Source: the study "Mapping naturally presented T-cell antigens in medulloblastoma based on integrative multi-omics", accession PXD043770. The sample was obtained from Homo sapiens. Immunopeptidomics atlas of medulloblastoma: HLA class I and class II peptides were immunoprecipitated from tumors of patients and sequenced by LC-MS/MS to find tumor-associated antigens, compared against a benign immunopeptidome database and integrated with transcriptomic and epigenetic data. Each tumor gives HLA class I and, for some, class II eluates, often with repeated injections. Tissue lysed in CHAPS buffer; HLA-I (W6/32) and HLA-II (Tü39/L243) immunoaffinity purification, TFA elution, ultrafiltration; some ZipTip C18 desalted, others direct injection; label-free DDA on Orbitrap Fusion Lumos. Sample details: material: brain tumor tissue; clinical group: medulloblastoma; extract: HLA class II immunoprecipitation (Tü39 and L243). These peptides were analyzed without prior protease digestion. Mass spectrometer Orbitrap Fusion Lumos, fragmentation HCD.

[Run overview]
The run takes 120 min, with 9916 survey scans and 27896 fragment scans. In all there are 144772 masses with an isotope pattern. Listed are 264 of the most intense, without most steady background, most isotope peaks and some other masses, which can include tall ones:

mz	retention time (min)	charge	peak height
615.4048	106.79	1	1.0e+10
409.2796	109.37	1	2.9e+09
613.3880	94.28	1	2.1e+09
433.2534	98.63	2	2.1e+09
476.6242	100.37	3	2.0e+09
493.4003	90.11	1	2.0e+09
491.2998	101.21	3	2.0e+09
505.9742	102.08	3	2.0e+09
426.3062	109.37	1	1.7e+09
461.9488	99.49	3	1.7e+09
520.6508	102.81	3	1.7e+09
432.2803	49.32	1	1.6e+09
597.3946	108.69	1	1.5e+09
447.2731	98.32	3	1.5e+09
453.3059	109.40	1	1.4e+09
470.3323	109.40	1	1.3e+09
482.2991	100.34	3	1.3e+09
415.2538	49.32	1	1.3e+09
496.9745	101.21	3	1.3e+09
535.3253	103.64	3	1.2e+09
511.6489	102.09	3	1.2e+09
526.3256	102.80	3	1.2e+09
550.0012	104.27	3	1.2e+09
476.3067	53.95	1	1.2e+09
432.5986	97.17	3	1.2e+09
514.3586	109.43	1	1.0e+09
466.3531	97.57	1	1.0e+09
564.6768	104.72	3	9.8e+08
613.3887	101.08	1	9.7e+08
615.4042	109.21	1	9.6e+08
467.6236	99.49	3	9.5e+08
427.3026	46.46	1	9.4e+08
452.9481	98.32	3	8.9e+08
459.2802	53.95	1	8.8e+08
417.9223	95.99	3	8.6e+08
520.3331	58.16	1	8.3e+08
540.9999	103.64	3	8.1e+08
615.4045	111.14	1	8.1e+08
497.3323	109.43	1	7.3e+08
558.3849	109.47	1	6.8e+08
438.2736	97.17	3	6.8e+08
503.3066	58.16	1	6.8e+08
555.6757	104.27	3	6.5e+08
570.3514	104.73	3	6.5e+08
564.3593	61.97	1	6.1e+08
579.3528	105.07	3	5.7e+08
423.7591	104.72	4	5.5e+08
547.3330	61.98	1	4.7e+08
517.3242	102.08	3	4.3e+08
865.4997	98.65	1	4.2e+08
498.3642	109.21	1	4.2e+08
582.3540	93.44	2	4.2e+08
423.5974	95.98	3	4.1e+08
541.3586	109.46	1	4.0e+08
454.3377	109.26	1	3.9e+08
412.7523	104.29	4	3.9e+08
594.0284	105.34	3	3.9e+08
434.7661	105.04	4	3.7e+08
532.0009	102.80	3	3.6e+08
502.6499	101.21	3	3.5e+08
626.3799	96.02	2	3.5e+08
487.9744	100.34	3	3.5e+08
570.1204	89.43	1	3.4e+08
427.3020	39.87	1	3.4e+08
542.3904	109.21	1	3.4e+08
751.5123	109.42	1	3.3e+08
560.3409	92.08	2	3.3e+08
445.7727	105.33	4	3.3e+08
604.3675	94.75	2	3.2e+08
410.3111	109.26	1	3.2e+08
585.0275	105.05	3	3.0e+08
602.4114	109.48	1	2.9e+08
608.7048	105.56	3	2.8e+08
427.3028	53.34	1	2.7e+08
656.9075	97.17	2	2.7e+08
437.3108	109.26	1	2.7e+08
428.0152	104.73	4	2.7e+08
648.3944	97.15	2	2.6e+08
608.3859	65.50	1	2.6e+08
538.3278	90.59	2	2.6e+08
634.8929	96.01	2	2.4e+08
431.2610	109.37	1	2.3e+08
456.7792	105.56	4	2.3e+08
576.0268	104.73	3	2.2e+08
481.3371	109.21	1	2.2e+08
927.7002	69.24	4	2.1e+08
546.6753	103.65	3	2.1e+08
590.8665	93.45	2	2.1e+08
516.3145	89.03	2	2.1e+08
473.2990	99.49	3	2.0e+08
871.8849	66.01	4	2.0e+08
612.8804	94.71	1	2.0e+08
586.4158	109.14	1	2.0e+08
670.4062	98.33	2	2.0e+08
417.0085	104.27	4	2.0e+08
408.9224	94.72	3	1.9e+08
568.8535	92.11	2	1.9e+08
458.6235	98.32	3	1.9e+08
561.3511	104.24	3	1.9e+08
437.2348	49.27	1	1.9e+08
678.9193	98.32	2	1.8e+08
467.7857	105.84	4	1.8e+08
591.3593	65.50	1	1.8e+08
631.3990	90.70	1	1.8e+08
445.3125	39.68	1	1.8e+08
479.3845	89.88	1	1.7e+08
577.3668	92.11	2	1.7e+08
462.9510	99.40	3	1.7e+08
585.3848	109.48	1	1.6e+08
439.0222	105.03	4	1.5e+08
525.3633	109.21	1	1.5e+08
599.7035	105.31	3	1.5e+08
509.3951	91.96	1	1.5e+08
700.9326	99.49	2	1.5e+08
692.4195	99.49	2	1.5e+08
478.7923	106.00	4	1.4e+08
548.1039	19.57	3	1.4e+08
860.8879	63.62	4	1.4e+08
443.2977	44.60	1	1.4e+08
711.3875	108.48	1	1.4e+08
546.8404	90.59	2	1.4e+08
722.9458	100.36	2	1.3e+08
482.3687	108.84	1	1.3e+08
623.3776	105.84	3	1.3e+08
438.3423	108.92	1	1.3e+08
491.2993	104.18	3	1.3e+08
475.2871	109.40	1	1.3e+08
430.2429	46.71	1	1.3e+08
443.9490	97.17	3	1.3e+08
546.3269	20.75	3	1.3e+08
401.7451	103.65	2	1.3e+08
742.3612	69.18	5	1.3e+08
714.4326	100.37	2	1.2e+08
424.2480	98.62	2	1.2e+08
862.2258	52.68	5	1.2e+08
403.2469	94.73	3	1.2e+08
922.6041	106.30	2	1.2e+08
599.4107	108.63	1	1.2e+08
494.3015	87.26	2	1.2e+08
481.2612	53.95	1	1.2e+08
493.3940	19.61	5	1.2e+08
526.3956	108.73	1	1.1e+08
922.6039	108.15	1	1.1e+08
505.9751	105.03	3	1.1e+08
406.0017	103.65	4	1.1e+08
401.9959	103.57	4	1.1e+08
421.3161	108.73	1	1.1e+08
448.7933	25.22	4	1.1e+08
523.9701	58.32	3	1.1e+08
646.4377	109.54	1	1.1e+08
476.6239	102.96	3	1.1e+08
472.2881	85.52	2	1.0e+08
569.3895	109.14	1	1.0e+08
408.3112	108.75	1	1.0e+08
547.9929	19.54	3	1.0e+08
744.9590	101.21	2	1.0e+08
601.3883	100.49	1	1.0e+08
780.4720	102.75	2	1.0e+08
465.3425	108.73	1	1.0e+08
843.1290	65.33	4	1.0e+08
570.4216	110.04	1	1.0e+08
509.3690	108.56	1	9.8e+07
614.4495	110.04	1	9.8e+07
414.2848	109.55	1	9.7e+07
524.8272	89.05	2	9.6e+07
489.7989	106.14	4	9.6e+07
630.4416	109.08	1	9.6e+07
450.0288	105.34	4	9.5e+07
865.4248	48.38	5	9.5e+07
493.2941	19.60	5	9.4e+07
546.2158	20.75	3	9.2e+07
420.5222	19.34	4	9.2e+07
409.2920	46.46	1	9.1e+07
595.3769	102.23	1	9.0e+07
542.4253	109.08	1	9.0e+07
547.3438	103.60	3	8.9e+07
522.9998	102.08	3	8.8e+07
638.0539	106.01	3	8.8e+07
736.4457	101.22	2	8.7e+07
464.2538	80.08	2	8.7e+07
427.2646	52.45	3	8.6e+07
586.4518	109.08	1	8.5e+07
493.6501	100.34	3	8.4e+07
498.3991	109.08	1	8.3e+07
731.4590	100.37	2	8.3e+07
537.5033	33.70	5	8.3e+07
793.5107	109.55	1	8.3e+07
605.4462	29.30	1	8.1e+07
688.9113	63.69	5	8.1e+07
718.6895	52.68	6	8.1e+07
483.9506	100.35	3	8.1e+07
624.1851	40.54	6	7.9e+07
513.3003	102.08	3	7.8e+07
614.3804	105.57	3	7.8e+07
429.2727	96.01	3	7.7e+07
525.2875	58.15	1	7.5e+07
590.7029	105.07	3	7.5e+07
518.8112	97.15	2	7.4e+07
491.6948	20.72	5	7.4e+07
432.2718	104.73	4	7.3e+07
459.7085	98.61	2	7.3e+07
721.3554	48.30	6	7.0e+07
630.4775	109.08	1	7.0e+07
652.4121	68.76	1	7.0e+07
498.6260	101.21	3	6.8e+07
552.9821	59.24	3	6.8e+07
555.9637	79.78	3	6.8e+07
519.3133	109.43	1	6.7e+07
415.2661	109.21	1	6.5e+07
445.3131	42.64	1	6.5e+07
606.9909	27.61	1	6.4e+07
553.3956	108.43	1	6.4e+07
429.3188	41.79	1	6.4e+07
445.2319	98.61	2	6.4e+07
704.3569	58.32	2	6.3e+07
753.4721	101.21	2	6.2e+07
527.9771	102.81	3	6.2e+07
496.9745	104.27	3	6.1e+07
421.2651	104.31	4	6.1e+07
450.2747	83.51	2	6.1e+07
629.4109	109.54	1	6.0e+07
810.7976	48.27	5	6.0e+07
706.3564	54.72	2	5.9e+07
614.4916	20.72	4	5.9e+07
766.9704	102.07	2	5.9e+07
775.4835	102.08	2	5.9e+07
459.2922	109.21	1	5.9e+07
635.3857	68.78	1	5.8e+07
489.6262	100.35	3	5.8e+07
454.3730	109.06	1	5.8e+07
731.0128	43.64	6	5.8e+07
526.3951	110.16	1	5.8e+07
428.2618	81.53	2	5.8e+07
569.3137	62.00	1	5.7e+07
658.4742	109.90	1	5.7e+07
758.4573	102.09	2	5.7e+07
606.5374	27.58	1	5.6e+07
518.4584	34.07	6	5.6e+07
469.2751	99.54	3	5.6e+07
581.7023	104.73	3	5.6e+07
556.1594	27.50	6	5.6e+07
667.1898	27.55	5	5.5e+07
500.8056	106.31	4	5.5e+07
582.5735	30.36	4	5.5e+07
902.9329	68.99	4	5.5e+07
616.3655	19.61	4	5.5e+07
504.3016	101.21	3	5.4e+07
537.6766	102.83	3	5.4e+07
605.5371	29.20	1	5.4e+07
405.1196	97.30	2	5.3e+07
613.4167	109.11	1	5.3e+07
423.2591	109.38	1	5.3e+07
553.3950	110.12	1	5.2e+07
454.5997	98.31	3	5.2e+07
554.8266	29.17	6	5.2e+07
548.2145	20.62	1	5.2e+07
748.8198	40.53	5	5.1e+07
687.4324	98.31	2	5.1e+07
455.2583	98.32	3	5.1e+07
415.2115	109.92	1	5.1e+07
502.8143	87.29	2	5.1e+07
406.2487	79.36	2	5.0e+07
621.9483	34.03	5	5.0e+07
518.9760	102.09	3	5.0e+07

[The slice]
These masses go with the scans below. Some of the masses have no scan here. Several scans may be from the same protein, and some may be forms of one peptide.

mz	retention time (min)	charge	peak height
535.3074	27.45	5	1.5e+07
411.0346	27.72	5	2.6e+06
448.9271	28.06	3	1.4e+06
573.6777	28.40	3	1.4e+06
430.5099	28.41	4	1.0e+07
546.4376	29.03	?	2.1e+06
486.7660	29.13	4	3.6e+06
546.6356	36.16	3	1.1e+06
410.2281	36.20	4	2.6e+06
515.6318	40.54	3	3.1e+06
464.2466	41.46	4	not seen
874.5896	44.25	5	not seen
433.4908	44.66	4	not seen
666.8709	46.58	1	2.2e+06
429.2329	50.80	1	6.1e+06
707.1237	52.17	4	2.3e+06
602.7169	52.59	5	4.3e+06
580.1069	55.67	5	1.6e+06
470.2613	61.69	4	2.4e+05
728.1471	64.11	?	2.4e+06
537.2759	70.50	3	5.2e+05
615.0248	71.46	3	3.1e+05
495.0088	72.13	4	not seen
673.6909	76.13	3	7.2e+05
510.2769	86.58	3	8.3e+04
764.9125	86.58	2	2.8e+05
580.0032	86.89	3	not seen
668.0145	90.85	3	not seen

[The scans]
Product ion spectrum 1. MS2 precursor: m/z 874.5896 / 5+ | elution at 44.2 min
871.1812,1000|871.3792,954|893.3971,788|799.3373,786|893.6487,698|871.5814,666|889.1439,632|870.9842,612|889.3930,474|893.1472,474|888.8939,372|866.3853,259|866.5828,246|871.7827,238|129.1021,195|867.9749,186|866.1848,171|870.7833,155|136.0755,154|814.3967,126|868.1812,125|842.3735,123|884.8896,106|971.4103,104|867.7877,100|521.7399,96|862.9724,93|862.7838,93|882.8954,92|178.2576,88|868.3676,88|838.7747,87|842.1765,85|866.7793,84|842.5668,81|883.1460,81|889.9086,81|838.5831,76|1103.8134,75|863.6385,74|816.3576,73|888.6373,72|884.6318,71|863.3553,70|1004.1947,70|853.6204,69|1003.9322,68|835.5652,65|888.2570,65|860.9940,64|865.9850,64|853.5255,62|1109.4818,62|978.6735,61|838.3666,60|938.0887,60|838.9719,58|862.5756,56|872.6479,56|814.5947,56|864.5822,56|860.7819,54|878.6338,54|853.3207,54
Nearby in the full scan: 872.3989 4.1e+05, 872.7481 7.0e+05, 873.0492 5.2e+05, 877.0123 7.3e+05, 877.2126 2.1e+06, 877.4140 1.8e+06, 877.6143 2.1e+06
Peak identities: nothing assigned
Call: none found

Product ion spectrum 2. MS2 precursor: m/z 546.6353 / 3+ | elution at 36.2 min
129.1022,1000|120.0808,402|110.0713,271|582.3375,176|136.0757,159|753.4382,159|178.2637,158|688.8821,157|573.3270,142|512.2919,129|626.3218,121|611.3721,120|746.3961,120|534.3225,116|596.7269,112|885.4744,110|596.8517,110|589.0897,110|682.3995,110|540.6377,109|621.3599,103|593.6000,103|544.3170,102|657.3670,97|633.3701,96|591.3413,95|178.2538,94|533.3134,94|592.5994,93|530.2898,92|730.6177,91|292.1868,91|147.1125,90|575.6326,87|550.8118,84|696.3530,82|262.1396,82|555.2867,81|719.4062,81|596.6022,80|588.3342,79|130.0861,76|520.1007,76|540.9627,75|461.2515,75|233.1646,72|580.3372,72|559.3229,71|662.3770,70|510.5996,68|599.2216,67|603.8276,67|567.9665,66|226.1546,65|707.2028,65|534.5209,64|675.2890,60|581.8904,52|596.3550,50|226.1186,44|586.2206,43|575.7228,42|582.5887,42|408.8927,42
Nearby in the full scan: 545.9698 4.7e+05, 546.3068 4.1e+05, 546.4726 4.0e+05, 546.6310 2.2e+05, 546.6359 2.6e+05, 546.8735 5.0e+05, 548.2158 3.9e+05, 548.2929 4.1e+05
Peak identities: 147.1125 -> y1, 262.1396 -> y2, 555.2867 -> y5, 626.3218 -> y6, 885.4744 -> y8, 512.2919 -> b5, 611.3721 -> b6, 682.3995 -> b7, 753.4382 -> b8, 688.8821 -> b14^2, 746.3961 -> b15^2, 129.1022 -> y1-H2O, 130.0861 -> y1-NH3, 540.6377 -> precursor-H2O^3, 540.9627 -> precursor-NH3^3, 110.0713 -> immonium H
Call: GARNIVAAMKAHGVDK
P(correct): 99%
From: Flavin reductase (NADPH) (BLVRB, P30043)

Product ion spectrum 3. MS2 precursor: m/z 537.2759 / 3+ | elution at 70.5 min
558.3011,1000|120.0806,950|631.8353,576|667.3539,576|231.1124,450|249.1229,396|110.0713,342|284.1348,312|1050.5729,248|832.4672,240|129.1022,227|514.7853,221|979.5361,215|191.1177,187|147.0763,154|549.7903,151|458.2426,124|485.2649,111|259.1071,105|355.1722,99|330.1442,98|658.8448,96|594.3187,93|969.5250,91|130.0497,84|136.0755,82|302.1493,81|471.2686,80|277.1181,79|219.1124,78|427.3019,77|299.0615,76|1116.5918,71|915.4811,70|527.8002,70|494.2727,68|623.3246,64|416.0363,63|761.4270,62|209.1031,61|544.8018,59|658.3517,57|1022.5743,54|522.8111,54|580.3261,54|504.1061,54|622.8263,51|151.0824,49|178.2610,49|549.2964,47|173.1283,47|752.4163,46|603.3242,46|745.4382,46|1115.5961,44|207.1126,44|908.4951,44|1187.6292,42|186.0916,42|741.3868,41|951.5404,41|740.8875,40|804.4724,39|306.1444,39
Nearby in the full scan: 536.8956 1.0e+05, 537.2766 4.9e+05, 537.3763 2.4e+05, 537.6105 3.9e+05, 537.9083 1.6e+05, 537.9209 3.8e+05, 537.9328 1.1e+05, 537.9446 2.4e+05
Peak identities: 147.0763 -> y1, 284.1348 -> y2, 355.1722 -> y3, 752.4163 -> y6, 915.4811 -> y7, 458.2426 -> y7^2, 514.7853 -> y8^2, 1115.5961 -> y9, 558.3011 -> y9^2, 631.8353 -> y10^2, 667.3539 -> y11^2, 740.8875 -> y12^2, 277.1181 -> b2, 130.0497 -> y1-NH3, 549.2964 -> y9-H2O^2, 549.7903 -> y9-NH3^2, 622.8263 -> y10-H2O^2, 623.3246 -> y10-NH3^2, 658.3517 -> y11-H2O^2, 658.8448 -> y11-NH3^2, 259.1071 -> b2-H2O, 330.1442 -> b3-H2O, 249.1229 -> a2, 191.1177 -> FA-CO internal, 209.1031 -> AH internal, 219.1124 -> FA internal, 306.1444 -> AFS internal, 110.0713 -> immonium H, 120.0806 -> immonium F, 136.0755 -> immonium Y, 741.3868 -> y12^2 13C
Call: EFAFSLYRQLAHQ
P(correct): 99%
From: Alpha-1-antitrypsin (SERPINA1, P01009)

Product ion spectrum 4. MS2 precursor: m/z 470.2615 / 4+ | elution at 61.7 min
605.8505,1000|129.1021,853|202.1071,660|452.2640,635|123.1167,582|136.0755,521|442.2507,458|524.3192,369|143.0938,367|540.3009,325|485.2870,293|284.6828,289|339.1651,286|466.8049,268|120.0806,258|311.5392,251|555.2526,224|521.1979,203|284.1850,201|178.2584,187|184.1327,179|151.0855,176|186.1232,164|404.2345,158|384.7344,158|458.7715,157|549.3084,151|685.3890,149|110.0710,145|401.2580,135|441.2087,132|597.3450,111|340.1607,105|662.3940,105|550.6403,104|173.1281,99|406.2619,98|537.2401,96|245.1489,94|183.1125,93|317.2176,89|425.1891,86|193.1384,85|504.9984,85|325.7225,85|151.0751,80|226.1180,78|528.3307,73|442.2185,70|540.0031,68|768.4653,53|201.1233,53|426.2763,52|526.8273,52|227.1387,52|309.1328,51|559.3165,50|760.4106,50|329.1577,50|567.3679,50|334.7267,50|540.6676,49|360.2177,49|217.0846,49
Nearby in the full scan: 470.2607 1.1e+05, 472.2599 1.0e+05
Peak identities: 317.2176 -> y3, 466.8049 -> y8^2, 311.5392 -> y8^3, 524.3192 -> y9^2, 605.8505 -> y10^2, 404.2345 -> y10^3, 662.3940 -> y11^2, 340.1607 -> b3, 555.2526 -> b5, 537.2401 -> b5-H2O, 441.2087 -> PQNT internal, 120.0806 -> immonium F, 136.0755 -> immonium Y
Call: NPQNTIYDAKRFIGKI
P(correct): 90%
From: Heat shock 70 kDa protein 13 (HSPA13, P48723)

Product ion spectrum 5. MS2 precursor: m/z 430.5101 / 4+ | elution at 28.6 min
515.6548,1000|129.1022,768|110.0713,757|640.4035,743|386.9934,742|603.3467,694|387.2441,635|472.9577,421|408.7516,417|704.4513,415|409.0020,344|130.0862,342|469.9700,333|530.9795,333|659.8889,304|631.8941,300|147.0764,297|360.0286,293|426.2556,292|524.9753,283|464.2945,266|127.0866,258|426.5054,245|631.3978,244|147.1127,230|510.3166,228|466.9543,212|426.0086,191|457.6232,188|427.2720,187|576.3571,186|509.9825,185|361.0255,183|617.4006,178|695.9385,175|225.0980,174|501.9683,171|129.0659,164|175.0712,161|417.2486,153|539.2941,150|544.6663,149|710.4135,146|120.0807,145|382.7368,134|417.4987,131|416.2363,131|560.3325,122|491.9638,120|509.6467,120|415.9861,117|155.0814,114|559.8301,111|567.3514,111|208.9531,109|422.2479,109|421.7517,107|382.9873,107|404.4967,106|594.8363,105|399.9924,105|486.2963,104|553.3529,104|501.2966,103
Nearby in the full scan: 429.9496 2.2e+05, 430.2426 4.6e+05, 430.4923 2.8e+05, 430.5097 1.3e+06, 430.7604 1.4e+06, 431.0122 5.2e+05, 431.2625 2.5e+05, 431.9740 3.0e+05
Peak identities: 147.1127 -> y1, 640.4035 -> y10^2, 427.2720 -> y10^3, 704.4513 -> y11^2, 469.9700 -> y11^3, 515.6548 -> y12^3, 386.9934 -> y12^4, 544.6663 -> y13^3, 408.7516 -> y13^4, 175.0712 -> b2, 501.2966 -> b12^3, 524.9753 -> b13^3, 129.1022 -> y1-H2O, 130.0862 -> y1-NH3, 631.3978 -> y10-H2O^2, 631.8941 -> y10-NH3^2, 695.9385 -> y11-NH3^2, 147.0764 -> a2, 426.0086 -> precursor-H2O^4, 426.2556 -> precursor-NH3^4, 110.0713 -> immonium H, 120.0807 -> immonium F, 387.2441 -> y12^4 13C, 409.0020 -> y13^4 13C, 426.5054 -> precursor-NH3^4 13C
Call: SSHKTFRIKRFLAK
P(correct): 90%
From: Large ribosomal subunit protein eL39 (RPL39, P62891)

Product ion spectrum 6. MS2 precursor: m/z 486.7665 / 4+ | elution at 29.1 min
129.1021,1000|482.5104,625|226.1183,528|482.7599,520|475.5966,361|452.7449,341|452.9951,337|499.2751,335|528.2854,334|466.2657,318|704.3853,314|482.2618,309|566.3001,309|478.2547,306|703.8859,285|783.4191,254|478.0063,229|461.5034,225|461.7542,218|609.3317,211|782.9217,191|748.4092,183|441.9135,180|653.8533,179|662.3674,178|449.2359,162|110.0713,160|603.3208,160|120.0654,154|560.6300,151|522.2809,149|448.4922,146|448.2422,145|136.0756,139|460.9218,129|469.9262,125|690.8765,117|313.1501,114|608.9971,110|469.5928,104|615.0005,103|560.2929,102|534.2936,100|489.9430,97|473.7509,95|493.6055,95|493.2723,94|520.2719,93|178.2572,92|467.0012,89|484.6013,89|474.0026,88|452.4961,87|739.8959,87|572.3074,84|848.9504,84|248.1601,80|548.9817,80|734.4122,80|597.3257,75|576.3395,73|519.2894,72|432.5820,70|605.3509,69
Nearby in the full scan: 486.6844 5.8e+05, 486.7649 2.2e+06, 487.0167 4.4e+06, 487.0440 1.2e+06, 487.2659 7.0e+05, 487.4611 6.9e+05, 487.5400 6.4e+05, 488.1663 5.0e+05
Peak identities: 120.0654 -> y1, 248.1601 -> y2, 449.2359 -> y4, 520.2719 -> y5, 605.3509 -> b9^2, 662.3674 -> b10^2, 441.9135 -> b10^3, 475.5966 -> b11^3, 748.4092 -> b12^2, 499.2751 -> b12^3, 528.2854 -> b13^3, 848.9504 -> b14^2, 566.3001 -> b14^3, 608.9971 -> b15^3, 653.8533 -> b10-NH3^2, 703.8859 -> b11-H2O^2, 739.8959 -> b12-NH3^2, 782.9217 -> b13-H2O^2, 783.4191 -> b13-NH3^2, 482.2618 -> precursor-H2O^4, 482.5104 -> precursor-NH3^4, 136.0756 -> immonium Y, 482.7599 -> precursor-NH3^4 13C, 609.3317 -> b15^3 13C, 704.3853 -> b11-H2O^2 13C
Call: LTYRRRLSYNTASNKT
P(correct): 99%
From: Large ribosomal subunit protein eL34 (RPL34, P49207)

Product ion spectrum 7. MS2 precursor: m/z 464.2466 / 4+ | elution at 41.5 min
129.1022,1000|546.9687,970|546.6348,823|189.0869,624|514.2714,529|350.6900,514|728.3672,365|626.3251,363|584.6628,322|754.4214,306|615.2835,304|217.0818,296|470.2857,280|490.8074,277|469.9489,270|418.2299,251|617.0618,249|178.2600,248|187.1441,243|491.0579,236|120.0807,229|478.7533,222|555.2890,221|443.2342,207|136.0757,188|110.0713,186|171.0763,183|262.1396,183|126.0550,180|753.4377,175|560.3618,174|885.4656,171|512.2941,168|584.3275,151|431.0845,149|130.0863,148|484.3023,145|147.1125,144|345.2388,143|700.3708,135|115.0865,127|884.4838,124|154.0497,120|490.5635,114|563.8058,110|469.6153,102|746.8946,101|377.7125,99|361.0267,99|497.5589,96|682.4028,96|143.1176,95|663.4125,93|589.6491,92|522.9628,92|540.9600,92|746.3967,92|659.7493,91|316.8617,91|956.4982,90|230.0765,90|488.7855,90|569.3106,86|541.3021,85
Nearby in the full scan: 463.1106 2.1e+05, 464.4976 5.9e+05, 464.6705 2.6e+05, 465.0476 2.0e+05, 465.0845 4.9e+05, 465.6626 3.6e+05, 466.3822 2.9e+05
Against scan 2, this peptide measures about 216.07 Da heavier. Recurring here: that scan's y1, y2, y5, y6 and y8. Moved by the same mass: scan 2's b5 to 728.3672 (b7 here).
Peak identities: 147.1125 -> y1, 262.1396 -> y2, 418.2299 -> y4, 555.2890 -> y5, 626.3251 -> y6, 754.4214 -> y7, 377.7125 -> y7^2, 885.4656 -> y8, 443.2342 -> y8^2, 956.4982 -> y9, 478.7533 -> y9^2, 514.2714 -> y10^2, 563.8058 -> y11^2, 546.6348 -> y16^3, 589.6491 -> y17^3, 217.0818 -> b2, 615.2835 -> b6, 728.3672 -> b7, 129.1022 -> y1-H2O, 130.0863 -> y1-NH3, 189.0869 -> a2, 700.3708 -> a7, 110.0713 -> immonium H, 546.9687 -> y16^3 13C
Call: SEGARNIVAAMKAHGVDK
P(correct): 99%
From: Flavin reductase (NADPH) (BLVRB, P30043)

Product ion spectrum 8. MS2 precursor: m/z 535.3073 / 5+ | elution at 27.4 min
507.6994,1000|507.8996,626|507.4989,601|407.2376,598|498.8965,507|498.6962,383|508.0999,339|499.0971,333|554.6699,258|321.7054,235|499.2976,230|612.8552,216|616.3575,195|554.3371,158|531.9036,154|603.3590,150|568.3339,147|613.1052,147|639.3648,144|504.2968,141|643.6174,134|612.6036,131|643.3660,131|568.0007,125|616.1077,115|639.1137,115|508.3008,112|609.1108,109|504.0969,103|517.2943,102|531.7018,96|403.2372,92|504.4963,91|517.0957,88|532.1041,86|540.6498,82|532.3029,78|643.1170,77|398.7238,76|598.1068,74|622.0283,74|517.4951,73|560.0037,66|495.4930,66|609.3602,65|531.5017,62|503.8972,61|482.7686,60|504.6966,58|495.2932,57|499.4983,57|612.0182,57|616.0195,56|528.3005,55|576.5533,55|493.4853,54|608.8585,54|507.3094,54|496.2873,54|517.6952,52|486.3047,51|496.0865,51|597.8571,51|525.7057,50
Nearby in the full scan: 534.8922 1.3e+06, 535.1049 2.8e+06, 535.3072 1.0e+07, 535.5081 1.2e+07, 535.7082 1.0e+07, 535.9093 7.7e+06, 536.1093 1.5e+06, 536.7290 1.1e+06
Peak identities: nothing assigned
Call: no confident match

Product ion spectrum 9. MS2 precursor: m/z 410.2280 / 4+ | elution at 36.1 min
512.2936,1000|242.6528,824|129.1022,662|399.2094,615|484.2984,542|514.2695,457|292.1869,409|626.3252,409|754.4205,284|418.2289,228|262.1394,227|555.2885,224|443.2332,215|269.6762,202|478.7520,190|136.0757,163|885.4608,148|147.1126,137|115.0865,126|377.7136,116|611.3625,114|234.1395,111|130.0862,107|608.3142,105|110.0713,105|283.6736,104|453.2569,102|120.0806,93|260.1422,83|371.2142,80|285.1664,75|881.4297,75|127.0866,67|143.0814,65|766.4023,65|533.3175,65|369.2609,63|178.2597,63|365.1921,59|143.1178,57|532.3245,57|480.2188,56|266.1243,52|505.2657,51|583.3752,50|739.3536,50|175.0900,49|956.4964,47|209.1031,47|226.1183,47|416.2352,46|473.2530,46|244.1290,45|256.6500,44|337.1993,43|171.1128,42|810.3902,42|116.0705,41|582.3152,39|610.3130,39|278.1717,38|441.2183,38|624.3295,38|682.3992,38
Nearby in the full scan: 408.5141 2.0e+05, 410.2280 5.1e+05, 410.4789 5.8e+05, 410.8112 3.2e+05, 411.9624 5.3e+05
Same neutral mass as scan 2, in a different charge state and at about the same time. Shared peaks include scan 2's b5, b6, b7, y1, y2, y5, y6 and y8.
Peak identities: 147.1126 -> y1, 262.1394 -> y2, 418.2289 -> y4, 555.2885 -> y5, 626.3252 -> y6, 754.4205 -> y7, 377.7136 -> y7^2, 885.4608 -> y8, 443.2332 -> y8^2, 956.4964 -> y9, 478.7520 -> y9^2, 514.2695 -> y10^2, 285.1664 -> b3, 399.2094 -> b4, 512.2936 -> b5, 256.6500 -> b5^2, 611.3625 -> b6, 682.3992 -> b7, 129.1022 -> y1-H2O, 130.0862 -> y1-NH3, 244.1290 -> y2-H2O, 608.3142 -> y6-H2O, 505.2657 -> y10-H2O^2, 371.2142 -> a4, 484.2984 -> a5, 115.0865 -> AA-CO internal, 143.0814 -> AA internal, 143.1178 -> VA-CO internal, 171.1128 -> VA internal, 209.1031 -> AH internal, 260.1422 -> MK internal, 266.1243 -> AHG internal, 337.1993 -> KAH internal, 365.1921 -> AHGV internal, 110.0713 -> immonium H
Call: GARNIVAAMKAHGVDK
P(correct): 99%
From: Flavin reductase (NADPH) (BLVRB, P30043)

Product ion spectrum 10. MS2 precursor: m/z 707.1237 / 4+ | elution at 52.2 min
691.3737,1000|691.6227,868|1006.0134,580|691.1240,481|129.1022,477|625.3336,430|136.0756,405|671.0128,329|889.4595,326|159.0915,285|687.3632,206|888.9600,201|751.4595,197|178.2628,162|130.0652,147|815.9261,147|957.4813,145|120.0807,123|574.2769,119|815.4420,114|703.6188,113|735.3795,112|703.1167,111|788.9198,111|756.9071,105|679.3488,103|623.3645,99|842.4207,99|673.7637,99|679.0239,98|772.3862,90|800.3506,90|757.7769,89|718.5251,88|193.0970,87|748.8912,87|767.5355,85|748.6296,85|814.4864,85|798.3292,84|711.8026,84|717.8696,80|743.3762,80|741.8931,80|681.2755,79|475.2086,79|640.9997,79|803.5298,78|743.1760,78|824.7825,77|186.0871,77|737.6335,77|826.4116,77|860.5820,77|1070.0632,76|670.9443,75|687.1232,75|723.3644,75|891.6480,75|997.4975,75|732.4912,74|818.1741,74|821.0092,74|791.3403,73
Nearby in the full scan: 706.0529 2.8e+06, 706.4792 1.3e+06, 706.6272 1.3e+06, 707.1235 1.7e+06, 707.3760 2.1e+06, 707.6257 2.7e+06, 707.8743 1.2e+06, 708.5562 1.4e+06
Peak identities: 625.3336 -> y9^2, 888.9600 -> y13^2, 957.4813 -> y14^2, 1006.0134 -> y15^2, 671.0128 -> y15^3, 1070.0632 -> y16^2, 475.2086 -> b4, 574.2769 -> b5, 687.3632 -> b6, 788.9198 -> b13^2, 997.4975 -> y15-NH3^2, 623.3645 -> b6-CH4SO, 751.4595 -> b7-CH4SO, 691.1240 -> precursor-CH4SO^4, 120.0807 -> immonium F, 159.0915 -> immonium W, 691.3737 -> precursor-CH4SO^4 13C, 691.6227 -> precursor-CH4SO^4 13C2, 889.4595 -> y13^2 13C
Call: RNGM[Oxidation]VLKPHFHKDWQRRVATWF
P(correct): 90%
From: Large ribosomal subunit protein eL13 (RPL13, P26373)

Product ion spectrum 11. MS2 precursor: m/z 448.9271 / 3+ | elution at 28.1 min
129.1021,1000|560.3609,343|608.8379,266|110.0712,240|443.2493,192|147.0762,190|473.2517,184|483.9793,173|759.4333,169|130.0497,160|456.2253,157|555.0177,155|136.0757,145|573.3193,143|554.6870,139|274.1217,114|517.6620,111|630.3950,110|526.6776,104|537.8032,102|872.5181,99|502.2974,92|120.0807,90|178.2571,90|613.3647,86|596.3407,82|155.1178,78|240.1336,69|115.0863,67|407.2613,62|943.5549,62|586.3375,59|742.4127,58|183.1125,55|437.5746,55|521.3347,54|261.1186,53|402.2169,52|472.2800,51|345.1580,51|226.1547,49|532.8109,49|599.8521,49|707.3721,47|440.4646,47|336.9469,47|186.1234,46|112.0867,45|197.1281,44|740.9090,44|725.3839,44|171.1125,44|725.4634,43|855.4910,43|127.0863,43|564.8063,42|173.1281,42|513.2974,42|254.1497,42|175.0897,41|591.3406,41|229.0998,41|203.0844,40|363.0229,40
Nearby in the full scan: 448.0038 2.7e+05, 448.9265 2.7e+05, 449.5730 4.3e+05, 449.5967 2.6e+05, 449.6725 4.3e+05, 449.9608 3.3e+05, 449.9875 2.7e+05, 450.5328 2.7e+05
Peak identities: 147.0762 -> y1, 261.1186 -> y2, 502.2974 -> y4, 630.3950 -> y5, 759.4333 -> y6, 872.5181 -> y7, 943.5549 -> y8, 472.2800 -> y8^2, 537.8032 -> y9^2, 573.3193 -> y10^2, 608.8379 -> y11^2, 402.2169 -> b4, 473.2517 -> b5, 586.3375 -> b6, 599.8521 -> b11^2, 130.0497 -> y1-NH3, 613.3647 -> y5-NH3, 742.4127 -> y6-NH3, 855.4910 -> y7-NH3, 564.8063 -> y10-NH3^2, 183.1125 -> b2-NH3, 254.1497 -> b3-NH3, 127.0863 -> b3-H2O^2, 456.2253 -> b5-NH3, 591.3406 -> b11-NH3^2, 443.2493 -> precursor-NH3^3, 274.1217 -> AAM internal, 345.1580 -> AAMA internal
Call: KAAMALEKKLNQ
P(correct): 99%
From: Ferritin light chain (FTL, P02792)

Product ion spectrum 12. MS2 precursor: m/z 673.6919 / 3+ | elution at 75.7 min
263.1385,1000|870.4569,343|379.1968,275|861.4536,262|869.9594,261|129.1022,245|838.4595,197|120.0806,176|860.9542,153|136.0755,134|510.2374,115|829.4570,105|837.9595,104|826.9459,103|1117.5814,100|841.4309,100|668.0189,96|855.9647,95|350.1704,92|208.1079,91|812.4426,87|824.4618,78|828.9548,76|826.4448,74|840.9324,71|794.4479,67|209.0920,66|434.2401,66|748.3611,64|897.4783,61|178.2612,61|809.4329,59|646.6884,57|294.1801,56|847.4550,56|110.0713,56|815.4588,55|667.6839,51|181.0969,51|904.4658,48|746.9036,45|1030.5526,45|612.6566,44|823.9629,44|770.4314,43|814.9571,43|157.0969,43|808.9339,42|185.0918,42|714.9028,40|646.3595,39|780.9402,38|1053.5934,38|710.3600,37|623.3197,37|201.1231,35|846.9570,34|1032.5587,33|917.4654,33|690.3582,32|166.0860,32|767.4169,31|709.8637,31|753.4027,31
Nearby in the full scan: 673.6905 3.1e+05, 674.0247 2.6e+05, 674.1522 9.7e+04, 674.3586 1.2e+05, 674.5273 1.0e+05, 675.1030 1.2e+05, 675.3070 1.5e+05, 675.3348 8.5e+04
Peak identities: 166.0860 -> y1, 263.1385 -> y2, 350.1704 -> y3, 748.3611 -> y7, 904.4658 -> y8, 1032.5587 -> y9, 690.3582 -> y12^2, 746.9036 -> y13^2, 840.9324 -> y15^2, 897.4783 -> y16^2, 714.9028 -> y13-CH4SO^2, 808.9339 -> y15-CH4SO^2, 208.1079 -> b2-H2O, 209.0920 -> b2-NH3, 379.1968 -> b4-NH3, 510.2374 -> b5-NH3, 623.3197 -> b6-NH3, 710.3600 -> b7-NH3, 753.4027 -> b14-NH3^2, 826.4448 -> b15-H2O^2, 869.9594 -> b16-H2O^2, 870.4569 -> b16-NH3^2, 667.6839 -> precursor-H2O^3, 668.0189 -> precursor-NH3^3, 157.0969 -> SP-CO internal, 185.0918 -> SP internal, 201.1231 -> IS internal, 120.0806 -> immonium F, 809.4329 -> y15-CH4SO^2 13C, 826.9459 -> b15-H2O^2 13C, 841.4309 -> y15^2 13C
Call: QPLGMISLM[Oxidation]KRPPGFSPF
P(correct): 99%
From: Kininogen-1 (KNG1, P01042)

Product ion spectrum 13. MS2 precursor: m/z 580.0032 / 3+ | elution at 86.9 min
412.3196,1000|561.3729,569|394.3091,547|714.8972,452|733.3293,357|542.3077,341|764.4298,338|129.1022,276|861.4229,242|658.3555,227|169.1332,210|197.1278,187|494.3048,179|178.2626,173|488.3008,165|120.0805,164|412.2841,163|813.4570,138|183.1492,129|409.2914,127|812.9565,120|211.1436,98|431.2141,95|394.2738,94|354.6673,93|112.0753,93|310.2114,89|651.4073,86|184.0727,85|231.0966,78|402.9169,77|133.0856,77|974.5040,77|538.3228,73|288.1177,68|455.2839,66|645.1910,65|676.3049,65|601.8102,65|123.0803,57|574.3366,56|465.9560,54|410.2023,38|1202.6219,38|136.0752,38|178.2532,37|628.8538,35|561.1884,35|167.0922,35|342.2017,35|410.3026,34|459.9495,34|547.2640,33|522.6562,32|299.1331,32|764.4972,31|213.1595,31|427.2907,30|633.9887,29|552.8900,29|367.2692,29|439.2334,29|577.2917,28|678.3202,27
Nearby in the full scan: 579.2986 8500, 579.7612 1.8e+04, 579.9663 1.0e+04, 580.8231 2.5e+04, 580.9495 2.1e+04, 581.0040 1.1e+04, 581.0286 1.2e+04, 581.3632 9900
Peak identities: 547.2640 -> y5, 676.3049 -> y6, 733.3293 -> y7, 861.4229 -> y8, 431.2141 -> y8^2, 974.5040 -> y9, 1202.6219 -> y11, 601.8102 -> y11^2, 658.3555 -> y12^2, 714.8972 -> y13^2, 764.4298 -> y14^2, 812.9565 -> y15^2, 542.3077 -> y15^3, 211.1436 -> b2, 310.2114 -> b3, 651.4073 -> b6, 764.4972 -> b7, 183.1492 -> a2, 342.2017 -> ILD internal, 455.2839 -> ILDI internal, 538.3228 -> PVILD internal, 813.4570 -> y15^2 13C
Call: LPVILDIIKGEMSRPG
P(correct): 99%
From: Prosaposin (PSAP, P07602)

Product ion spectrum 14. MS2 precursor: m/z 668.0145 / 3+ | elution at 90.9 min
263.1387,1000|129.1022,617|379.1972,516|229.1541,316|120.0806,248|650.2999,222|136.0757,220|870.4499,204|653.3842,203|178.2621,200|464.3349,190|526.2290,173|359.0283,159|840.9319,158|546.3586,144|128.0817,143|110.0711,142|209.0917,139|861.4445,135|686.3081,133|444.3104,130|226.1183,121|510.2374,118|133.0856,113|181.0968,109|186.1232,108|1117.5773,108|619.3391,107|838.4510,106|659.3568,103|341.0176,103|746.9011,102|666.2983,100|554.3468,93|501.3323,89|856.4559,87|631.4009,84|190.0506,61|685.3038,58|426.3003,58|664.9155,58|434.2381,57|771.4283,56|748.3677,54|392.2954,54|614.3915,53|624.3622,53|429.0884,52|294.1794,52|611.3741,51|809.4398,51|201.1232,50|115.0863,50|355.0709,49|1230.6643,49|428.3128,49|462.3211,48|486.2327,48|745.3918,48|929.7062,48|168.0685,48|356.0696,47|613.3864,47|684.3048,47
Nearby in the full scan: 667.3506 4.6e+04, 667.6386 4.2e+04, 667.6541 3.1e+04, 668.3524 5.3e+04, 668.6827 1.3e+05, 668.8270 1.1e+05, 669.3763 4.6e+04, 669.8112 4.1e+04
Relative to scan 12, this peptide measures about 17.03 Da lighter. Recurring here: scan 12's y2, y7, y13^2 and y15^2.
Peak identities: 263.1387 -> y2, 748.3677 -> y7, 746.9011 -> y13^2, 840.9319 -> y15^2, 209.0917 -> b2, 379.1972 -> b4, 510.2374 -> b5, 870.4499 -> b16^2, 861.4445 -> b16-H2O^2, 181.0968 -> a2, 294.1794 -> a3, 486.2327 -> PPGFS internal, 120.0806 -> immonium F
Call: [Gln->pyro-Glu]-QPLGMISLM[Oxidation]KRPPGFSPF
P(correct): 90%
From: Kininogen-1 (KNG1, P01042)

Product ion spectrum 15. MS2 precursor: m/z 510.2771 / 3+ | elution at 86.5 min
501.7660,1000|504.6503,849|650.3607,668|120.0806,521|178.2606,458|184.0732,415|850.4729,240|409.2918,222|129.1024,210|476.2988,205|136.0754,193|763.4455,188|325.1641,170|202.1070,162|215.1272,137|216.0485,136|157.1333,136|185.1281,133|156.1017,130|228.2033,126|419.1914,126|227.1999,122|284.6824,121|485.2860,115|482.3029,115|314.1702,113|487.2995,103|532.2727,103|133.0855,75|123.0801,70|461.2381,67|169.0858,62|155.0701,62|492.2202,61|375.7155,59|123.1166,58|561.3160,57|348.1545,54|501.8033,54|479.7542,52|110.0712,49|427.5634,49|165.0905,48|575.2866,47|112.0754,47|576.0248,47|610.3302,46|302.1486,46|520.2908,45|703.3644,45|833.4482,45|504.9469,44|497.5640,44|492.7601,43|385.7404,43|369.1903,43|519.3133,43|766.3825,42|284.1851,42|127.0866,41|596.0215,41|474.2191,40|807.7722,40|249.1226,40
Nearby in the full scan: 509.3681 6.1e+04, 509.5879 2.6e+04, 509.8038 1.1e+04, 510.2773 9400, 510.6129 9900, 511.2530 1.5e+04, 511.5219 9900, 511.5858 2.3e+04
Peak identities: 487.2995 -> y4, 650.3607 -> y5, 763.4455 -> y6, 850.4729 -> y7, 185.1281 -> b2, 314.1702 -> b3, 461.2381 -> b4, 532.2727 -> b5, 766.3825 -> b7, 833.4482 -> y7-NH3, 157.1333 -> a2, 348.1545 -> AEF internal, 419.1914 -> AEFA internal, 561.3160 -> LYRQ internal, 120.0806 -> immonium F, 136.0754 -> immonium Y
Call: LAEFAFSLYRQLA
P(correct): 99%
From: Alpha-1-antitrypsin (SERPINA1, P01009)

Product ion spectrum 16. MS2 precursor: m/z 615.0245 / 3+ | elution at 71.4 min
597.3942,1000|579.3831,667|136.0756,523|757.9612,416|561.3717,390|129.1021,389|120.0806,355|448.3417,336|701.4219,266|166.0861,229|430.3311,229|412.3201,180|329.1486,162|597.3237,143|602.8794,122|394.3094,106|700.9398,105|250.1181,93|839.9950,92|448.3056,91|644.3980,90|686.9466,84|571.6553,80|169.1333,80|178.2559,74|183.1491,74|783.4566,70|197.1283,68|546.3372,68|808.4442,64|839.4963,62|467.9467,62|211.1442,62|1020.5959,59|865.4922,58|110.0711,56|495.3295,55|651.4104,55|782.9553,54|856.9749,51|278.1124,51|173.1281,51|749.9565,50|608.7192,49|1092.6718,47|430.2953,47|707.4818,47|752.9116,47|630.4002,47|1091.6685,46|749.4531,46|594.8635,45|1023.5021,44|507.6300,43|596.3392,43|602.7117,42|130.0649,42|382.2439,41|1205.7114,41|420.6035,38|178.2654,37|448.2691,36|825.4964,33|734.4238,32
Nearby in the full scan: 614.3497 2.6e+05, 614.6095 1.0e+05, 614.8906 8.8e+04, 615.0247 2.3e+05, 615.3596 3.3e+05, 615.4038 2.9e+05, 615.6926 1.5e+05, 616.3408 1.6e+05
Peak identities: 166.0861 -> y1, 329.1486 -> y2, 1023.5021 -> y8, 865.4922 -> y15^2, 211.1442 -> b2, 495.3295 -> b5, 707.4818 -> b7, 602.8794 -> b11^2, 651.4104 -> b12^2, 700.9398 -> b13^2, 757.9612 -> b14^2, 839.4963 -> b15^2, 808.4442 -> y14-NH3^2, 856.9749 -> y15-NH3^2, 749.4531 -> b14-NH3^2, 183.1491 -> a2, 382.2439 -> PVGK internal, 120.0806 -> immonium F, 136.0756 -> immonium Y, 749.9565 -> b14-NH3^2 13C, 839.9950 -> b15^2 13C
Call: IPVGKLVLNRNPVNYF
P(correct): 99%
From: Catalase (CAT, P04040)

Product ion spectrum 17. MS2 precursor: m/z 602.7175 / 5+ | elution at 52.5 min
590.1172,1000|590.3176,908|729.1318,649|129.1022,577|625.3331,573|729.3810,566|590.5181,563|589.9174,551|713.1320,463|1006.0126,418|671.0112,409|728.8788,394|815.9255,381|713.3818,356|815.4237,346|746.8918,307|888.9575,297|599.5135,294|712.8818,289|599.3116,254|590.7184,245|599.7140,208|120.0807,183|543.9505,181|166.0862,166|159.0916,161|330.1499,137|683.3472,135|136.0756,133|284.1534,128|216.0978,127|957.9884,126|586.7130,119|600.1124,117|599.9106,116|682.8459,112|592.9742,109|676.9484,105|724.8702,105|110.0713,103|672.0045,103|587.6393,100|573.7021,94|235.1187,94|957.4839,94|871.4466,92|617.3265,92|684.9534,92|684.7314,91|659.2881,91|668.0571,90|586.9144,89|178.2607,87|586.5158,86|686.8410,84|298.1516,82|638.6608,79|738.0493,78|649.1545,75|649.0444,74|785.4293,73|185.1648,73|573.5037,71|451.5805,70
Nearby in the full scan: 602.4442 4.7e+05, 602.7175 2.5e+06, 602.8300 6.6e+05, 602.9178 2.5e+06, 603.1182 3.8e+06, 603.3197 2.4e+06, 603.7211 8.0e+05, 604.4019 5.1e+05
Against scan 10, this peptide measures about 184.09 Da heavier. The peaks in common include that scan's y9^2, y13^2, y14^2, y15^2 and y15^3. Shifted by that mass: scan 10's b4 to 659.2881 (b6 here), b6 to 871.4466 (b8 here).
Peak identities: 166.0862 -> y1, 625.3331 -> y9^2, 682.8459 -> y10^2, 746.8918 -> y11^2, 815.4237 -> y12^2, 543.9505 -> y12^3, 888.9575 -> y13^2, 592.9742 -> y13^3, 957.4839 -> y14^2, 638.6608 -> y14^3, 1006.0126 -> y15^2, 671.0112 -> y15^3, 659.2881 -> b6, 330.1499 -> b6^2, 871.4466 -> b8, 617.3265 -> b11^2, 587.6393 -> b15^3, 589.9174 -> precursor-CH4SO^5, 599.3116 -> precursor-NH3^5, 110.0713 -> immonium H, 120.0807 -> immonium F, 159.0916 -> immonium W, 590.1172 -> precursor-CH4SO^5 13C, 590.3176 -> precursor-CH4SO^5 13C2, 590.5181 -> precursor-CH4SO^5 13C3, 599.5135 -> precursor-NH3^5 13C, 599.7140 -> precursor-NH3^5 13C2, 599.9106 -> precursor-NH3^5 13C3, 683.3472 -> y10^2 13C, 815.9255 -> y12^2 13C, 957.9884 -> y14^2 13C
Call: PSRNGM[Oxidation]VLKPHFHKDWQRRVATWF
P(correct): 90%
From: Large ribosomal subunit protein eL13 (RPL13, P26373)

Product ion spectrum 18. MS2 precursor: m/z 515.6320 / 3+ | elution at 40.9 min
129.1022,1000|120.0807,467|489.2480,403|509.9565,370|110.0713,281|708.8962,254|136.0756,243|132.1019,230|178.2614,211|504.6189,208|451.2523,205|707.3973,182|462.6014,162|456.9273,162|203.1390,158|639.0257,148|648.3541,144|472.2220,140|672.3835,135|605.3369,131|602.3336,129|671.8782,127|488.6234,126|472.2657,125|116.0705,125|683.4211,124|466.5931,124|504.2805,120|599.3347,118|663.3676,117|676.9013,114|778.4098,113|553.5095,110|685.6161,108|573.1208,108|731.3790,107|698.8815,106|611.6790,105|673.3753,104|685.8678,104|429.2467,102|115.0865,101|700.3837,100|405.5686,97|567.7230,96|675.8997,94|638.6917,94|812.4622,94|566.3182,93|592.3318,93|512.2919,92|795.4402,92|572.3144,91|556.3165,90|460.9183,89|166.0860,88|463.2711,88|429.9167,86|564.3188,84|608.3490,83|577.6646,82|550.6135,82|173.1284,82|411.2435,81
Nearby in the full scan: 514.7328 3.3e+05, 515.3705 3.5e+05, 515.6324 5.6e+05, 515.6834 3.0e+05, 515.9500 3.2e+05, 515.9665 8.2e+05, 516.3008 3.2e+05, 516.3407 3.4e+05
Relative to scan 11, the neutral mass is about 200.11 Da heavier. Moved by the same mass, divided by the ion's charge: that scan's b4 to 602.3336 (b6 here), y10^2 to 673.3753 (y12^2 here), y11^2 to 708.8962 (y13^2 here).
Peak identities: 132.1019 -> y1, 203.1390 -> y2, 673.3753 -> y12^2, 708.8962 -> y13^2, 489.2480 -> b5, 602.3336 -> b6, 731.3790 -> b7, 671.8782 -> b12^2, 707.3973 -> b13^2, 676.9013 -> y13-CH4SO^2, 700.3837 -> y13-NH3^2, 472.2220 -> b5-NH3, 599.3347 -> b11-NH3^2, 663.3676 -> b12-NH3^2, 698.8815 -> b13-NH3^2, 509.9565 -> precursor-NH3^3, 672.3835 -> b12^2 13C
Call: KAAM[Oxidation]ALEKKLNQAL
P(correct): 99%
From: Ferritin light chain (FTL, P02792)

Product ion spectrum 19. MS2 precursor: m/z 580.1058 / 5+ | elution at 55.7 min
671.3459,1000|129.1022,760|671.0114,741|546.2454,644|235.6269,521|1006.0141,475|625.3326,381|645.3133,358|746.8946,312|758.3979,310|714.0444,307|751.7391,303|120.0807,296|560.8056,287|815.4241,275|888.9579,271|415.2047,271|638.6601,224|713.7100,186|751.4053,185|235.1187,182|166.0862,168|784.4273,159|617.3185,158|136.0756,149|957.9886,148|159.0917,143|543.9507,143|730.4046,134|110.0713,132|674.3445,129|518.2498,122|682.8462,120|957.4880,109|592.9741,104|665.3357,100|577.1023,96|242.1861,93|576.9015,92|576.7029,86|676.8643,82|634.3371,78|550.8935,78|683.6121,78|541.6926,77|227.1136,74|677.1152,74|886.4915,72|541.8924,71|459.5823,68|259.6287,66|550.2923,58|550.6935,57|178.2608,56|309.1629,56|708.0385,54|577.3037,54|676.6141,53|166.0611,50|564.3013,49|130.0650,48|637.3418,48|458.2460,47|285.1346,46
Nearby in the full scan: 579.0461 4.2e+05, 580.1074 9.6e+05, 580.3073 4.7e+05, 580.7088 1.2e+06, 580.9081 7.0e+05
Against scan 10, the neutral mass is about 71.03 Da heavier. Shared peaks include that scan's y9^2, y13^2, y14^2, y15^2 and y15^3. Moved by the same mass: that scan's b4 to 546.2454 (b5 here), b5 to 645.3133 (b6 here), b6 to 758.3979 (b7 here).
Peak identities: 166.0862 -> y1, 625.3326 -> y9^2, 682.8462 -> y10^2, 746.8946 -> y11^2, 815.4241 -> y12^2, 543.9507 -> y12^3, 888.9579 -> y13^2, 592.9741 -> y13^3, 957.4880 -> y14^2, 638.6601 -> y14^3, 1006.0141 -> y15^2, 671.0114 -> y15^3, 713.7100 -> y16^3, 751.4053 -> y17^3, 784.4273 -> y18^3, 415.2047 -> b4, 546.2454 -> b5, 645.3133 -> b6, 758.3979 -> b7, 886.4915 -> b8, 560.8056 -> b10^2, 634.3371 -> b11^2, 227.1136 -> b2-NH3, 518.2498 -> a5, 617.3185 -> a6, 730.4046 -> a7, 576.7029 -> precursor-NH3^5, 235.1187 -> PH internal, 242.1861 -> LK internal, 285.1346 -> HF internal, 550.2923 -> HFHK internal, 110.0713 -> immonium H, 120.0807 -> immonium F, 159.0917 -> immonium W, 576.9015 -> precursor-NH3^5 13C, 577.1023 -> precursor-NH3^5 13C2, 577.3037 -> precursor-NH3^5 13C3, 671.3459 -> y15^3 13C, 714.0444 -> y16^3 13C, 751.7391 -> y17^3 13C, 957.9886 -> y14^2 13C
Call: SRNGMVLKPHFHKDWQRRVATWF
P(correct): 99%
From: Large ribosomal subunit protein eL13 (RPL13, P26373)

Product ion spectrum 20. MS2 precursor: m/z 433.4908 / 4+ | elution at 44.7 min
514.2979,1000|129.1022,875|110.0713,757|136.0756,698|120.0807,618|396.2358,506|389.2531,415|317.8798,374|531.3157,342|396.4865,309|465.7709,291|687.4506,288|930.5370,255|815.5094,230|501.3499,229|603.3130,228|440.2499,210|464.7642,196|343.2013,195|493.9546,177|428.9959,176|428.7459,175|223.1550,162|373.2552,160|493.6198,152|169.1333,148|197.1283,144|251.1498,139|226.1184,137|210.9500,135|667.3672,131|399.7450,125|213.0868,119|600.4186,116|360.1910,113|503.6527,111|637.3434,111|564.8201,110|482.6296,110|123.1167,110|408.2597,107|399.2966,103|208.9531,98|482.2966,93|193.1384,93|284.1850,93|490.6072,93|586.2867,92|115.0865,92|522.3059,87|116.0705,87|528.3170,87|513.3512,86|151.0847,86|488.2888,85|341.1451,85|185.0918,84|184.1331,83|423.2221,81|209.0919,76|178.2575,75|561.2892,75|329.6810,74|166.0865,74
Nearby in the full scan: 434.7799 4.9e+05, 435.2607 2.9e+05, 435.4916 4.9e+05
Peak identities: 373.2552 -> y3, 501.3499 -> y4, 600.4186 -> y5, 687.4506 -> y6, 815.5094 -> y7, 408.2597 -> y7^2, 930.5370 -> y8, 465.7709 -> y8^2, 514.2979 -> y9^2, 343.2013 -> y9^3, 564.8201 -> y10^2, 440.2499 -> b4, 603.3130 -> b5, 399.7450 -> y7-NH3^2, 637.3434 -> y11-H2O^2, 226.1184 -> b2-H2O, 423.2221 -> b4-NH3, 586.2867 -> b5-NH3, 341.1451 -> PDQ internal, 360.1910 -> PVY internal, 488.2888 -> KPVY internal, 136.0756 -> immonium Y
Call: DKPVYTPDQSVKVRV
P(correct): 98%
From: Complement C5 (C5, P01031)

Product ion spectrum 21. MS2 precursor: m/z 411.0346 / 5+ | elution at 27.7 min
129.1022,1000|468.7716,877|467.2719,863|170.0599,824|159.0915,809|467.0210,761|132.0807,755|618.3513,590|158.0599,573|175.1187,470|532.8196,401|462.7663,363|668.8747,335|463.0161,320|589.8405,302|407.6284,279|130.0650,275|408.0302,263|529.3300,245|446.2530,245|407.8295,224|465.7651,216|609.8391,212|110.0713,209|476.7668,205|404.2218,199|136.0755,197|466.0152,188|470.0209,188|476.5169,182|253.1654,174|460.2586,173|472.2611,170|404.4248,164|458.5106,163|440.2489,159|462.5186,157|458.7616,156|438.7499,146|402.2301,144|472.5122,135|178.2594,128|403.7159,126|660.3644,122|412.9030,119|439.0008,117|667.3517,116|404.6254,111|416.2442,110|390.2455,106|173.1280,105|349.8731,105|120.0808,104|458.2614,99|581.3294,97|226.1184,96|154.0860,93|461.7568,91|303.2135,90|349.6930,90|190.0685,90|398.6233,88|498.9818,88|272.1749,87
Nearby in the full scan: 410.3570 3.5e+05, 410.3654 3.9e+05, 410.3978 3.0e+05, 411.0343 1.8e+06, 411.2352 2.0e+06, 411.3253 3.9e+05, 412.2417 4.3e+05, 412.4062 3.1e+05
Peak identities: 175.1187 -> y1, 303.2135 -> y2, 390.2455 -> y3, 667.3517 -> y5, 468.7716 -> y7^2, 532.8196 -> y8^2, 589.8405 -> y9^2, 618.3513 -> y10^2, 668.8747 -> y11^2, 446.2530 -> y11^3, 403.7159 -> y6-NH3^2, 460.2586 -> y7-NH3^2, 581.3294 -> y9-NH3^2, 609.8391 -> y10-NH3^2, 660.3644 -> y11-NH3^2, 349.6930 -> b5-NH3^2, 272.1749 -> a2, 407.6284 -> precursor-NH3^5, 416.2442 -> RMK internal, 529.3300 -> IRMK internal, 136.0755 -> immonium Y, 159.0915 -> immonium W, 407.8295 -> precursor-NH3^5 13C, 408.0302 -> precursor-NH3^5 13C2
Call: WIRMKTGNKIRYNSKR
P(correct): 99%
From: Large ribosomal subunit protein eL39 (RPL39, P62891) (or a close relative)

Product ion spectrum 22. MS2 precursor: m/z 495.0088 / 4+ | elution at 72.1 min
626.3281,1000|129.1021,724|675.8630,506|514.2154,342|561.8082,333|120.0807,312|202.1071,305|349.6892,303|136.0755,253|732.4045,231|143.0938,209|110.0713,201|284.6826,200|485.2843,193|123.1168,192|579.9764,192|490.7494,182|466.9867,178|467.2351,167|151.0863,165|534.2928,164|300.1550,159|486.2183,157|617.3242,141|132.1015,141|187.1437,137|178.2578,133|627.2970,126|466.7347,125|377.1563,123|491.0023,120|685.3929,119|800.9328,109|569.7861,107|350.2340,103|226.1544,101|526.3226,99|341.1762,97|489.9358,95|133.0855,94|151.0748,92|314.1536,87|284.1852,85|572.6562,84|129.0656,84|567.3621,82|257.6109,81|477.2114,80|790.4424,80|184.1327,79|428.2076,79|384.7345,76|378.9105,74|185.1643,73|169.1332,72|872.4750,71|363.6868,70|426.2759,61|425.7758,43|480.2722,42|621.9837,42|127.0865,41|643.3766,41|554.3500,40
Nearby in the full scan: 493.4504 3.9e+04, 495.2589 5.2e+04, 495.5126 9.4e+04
Peak identities: 132.1015 -> y1, 350.2340 -> y6^2, 480.2722 -> y8^2, 561.8082 -> y9^2, 626.3281 -> y10^2, 675.8630 -> y11^2, 732.4045 -> y12^2, 800.9328 -> y13^2, 534.2928 -> y13^3, 579.9764 -> y14^3, 377.1563 -> b3, 514.2154 -> b4, 257.6109 -> b4^2, 627.2970 -> b5, 314.1536 -> b5^2, 363.6868 -> b6^2, 428.2076 -> b7^2, 617.3242 -> y10-H2O^2, 486.2183 -> a4, 490.7494 -> precursor-NH3^4, 110.0713 -> immonium H, 136.0755 -> immonium Y, 491.0023 -> precursor-NH3^4 13C
Call: [Gln->pyro-Glu]-QQHHLVEYMERRLAAL
P(correct): 99%
From: Olfactomedin-like protein 3 (OLFML3, Q9NRN5)

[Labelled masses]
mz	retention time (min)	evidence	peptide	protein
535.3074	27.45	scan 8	unknown	-
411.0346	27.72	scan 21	WIRMKTGNKIRYNSKR	RPL39 (or a close relative)
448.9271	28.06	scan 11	KAAMALEKKLNQ	FTL
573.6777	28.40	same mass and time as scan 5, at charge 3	SSHKTFRIKRFLAK	RPL39
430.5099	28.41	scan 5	SSHKTFRIKRFLAK	RPL39
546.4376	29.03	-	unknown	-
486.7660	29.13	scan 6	LTYRRRLSYNTASNKT	RPL34
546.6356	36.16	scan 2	GARNIVAAMKAHGVDK	BLVRB
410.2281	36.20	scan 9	GARNIVAAMKAHGVDK	BLVRB
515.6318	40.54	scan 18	KAAM[Oxidation]ALEKKLNQAL	FTL
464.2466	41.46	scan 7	SEGARNIVAAMKAHGVDK	BLVRB
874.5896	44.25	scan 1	unknown	-
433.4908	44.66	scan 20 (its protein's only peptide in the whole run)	DKPVYTPDQSVKVRV	C5 (rests on one peptide)
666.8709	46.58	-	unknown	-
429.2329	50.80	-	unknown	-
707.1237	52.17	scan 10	RNGM[Oxidation]VLKPHFHKDWQRRVATWF	RPL13
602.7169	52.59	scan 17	PSRNGM[Oxidation]VLKPHFHKDWQRRVATWF	RPL13
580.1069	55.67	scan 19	SRNGMVLKPHFHKDWQRRVATWF	RPL13
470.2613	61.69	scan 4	NPQNTIYDAKRFIGKI	HSPA13
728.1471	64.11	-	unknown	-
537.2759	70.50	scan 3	EFAFSLYRQLAHQ	SERPINA1
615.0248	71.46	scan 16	IPVGKLVLNRNPVNYF	CAT
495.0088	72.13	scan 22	[Gln->pyro-Glu]-QQHHLVEYMERRLAAL	OLFML3
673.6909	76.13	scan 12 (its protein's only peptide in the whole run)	QPLGMISLM[Oxidation]KRPPGFSPF	KNG1 (rests on one peptide)
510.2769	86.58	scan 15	LAEFAFSLYRQLA	SERPINA1
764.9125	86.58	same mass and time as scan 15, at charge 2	LAEFAFSLYRQLA	SERPINA1
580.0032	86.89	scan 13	LPVILDIIKGEMSRPG	PSAP
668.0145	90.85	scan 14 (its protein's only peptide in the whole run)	[Gln->pyro-Glu]-QPLGMISLM[Oxidation]KRPPGFSPF	KNG1 (rests on one peptide)

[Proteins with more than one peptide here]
- Scans 2, 7 and 9: 2 peptides of Flavin reductase (NADPH) (BLVRB, P30043). These scans cover residues 88-105 of its 206 residues.
- Scans 3 and 15: 2 peptides of Alpha-1-antitrypsin (SERPINA1, P01009). These scans cover residues 54-68 of its 418 residues.
- Scans 5 and 21: 2 peptides of Large ribosomal subunit protein eL39 (RPL39, P62891). These scans cover residues 2-15 and 26-41 of its 51 residues. 1 of the peptides could also come from a close relative.
- Scans 10, 17 and 19: 3 peptides of Large ribosomal subunit protein eL13 (RPL13, P26373). These scans cover residues 3-26 of its 211 residues.
- Scans 11 and 18: 2 peptides of Ferritin light chain (FTL, P02792). These scans cover residues 98-111 of its 175 residues.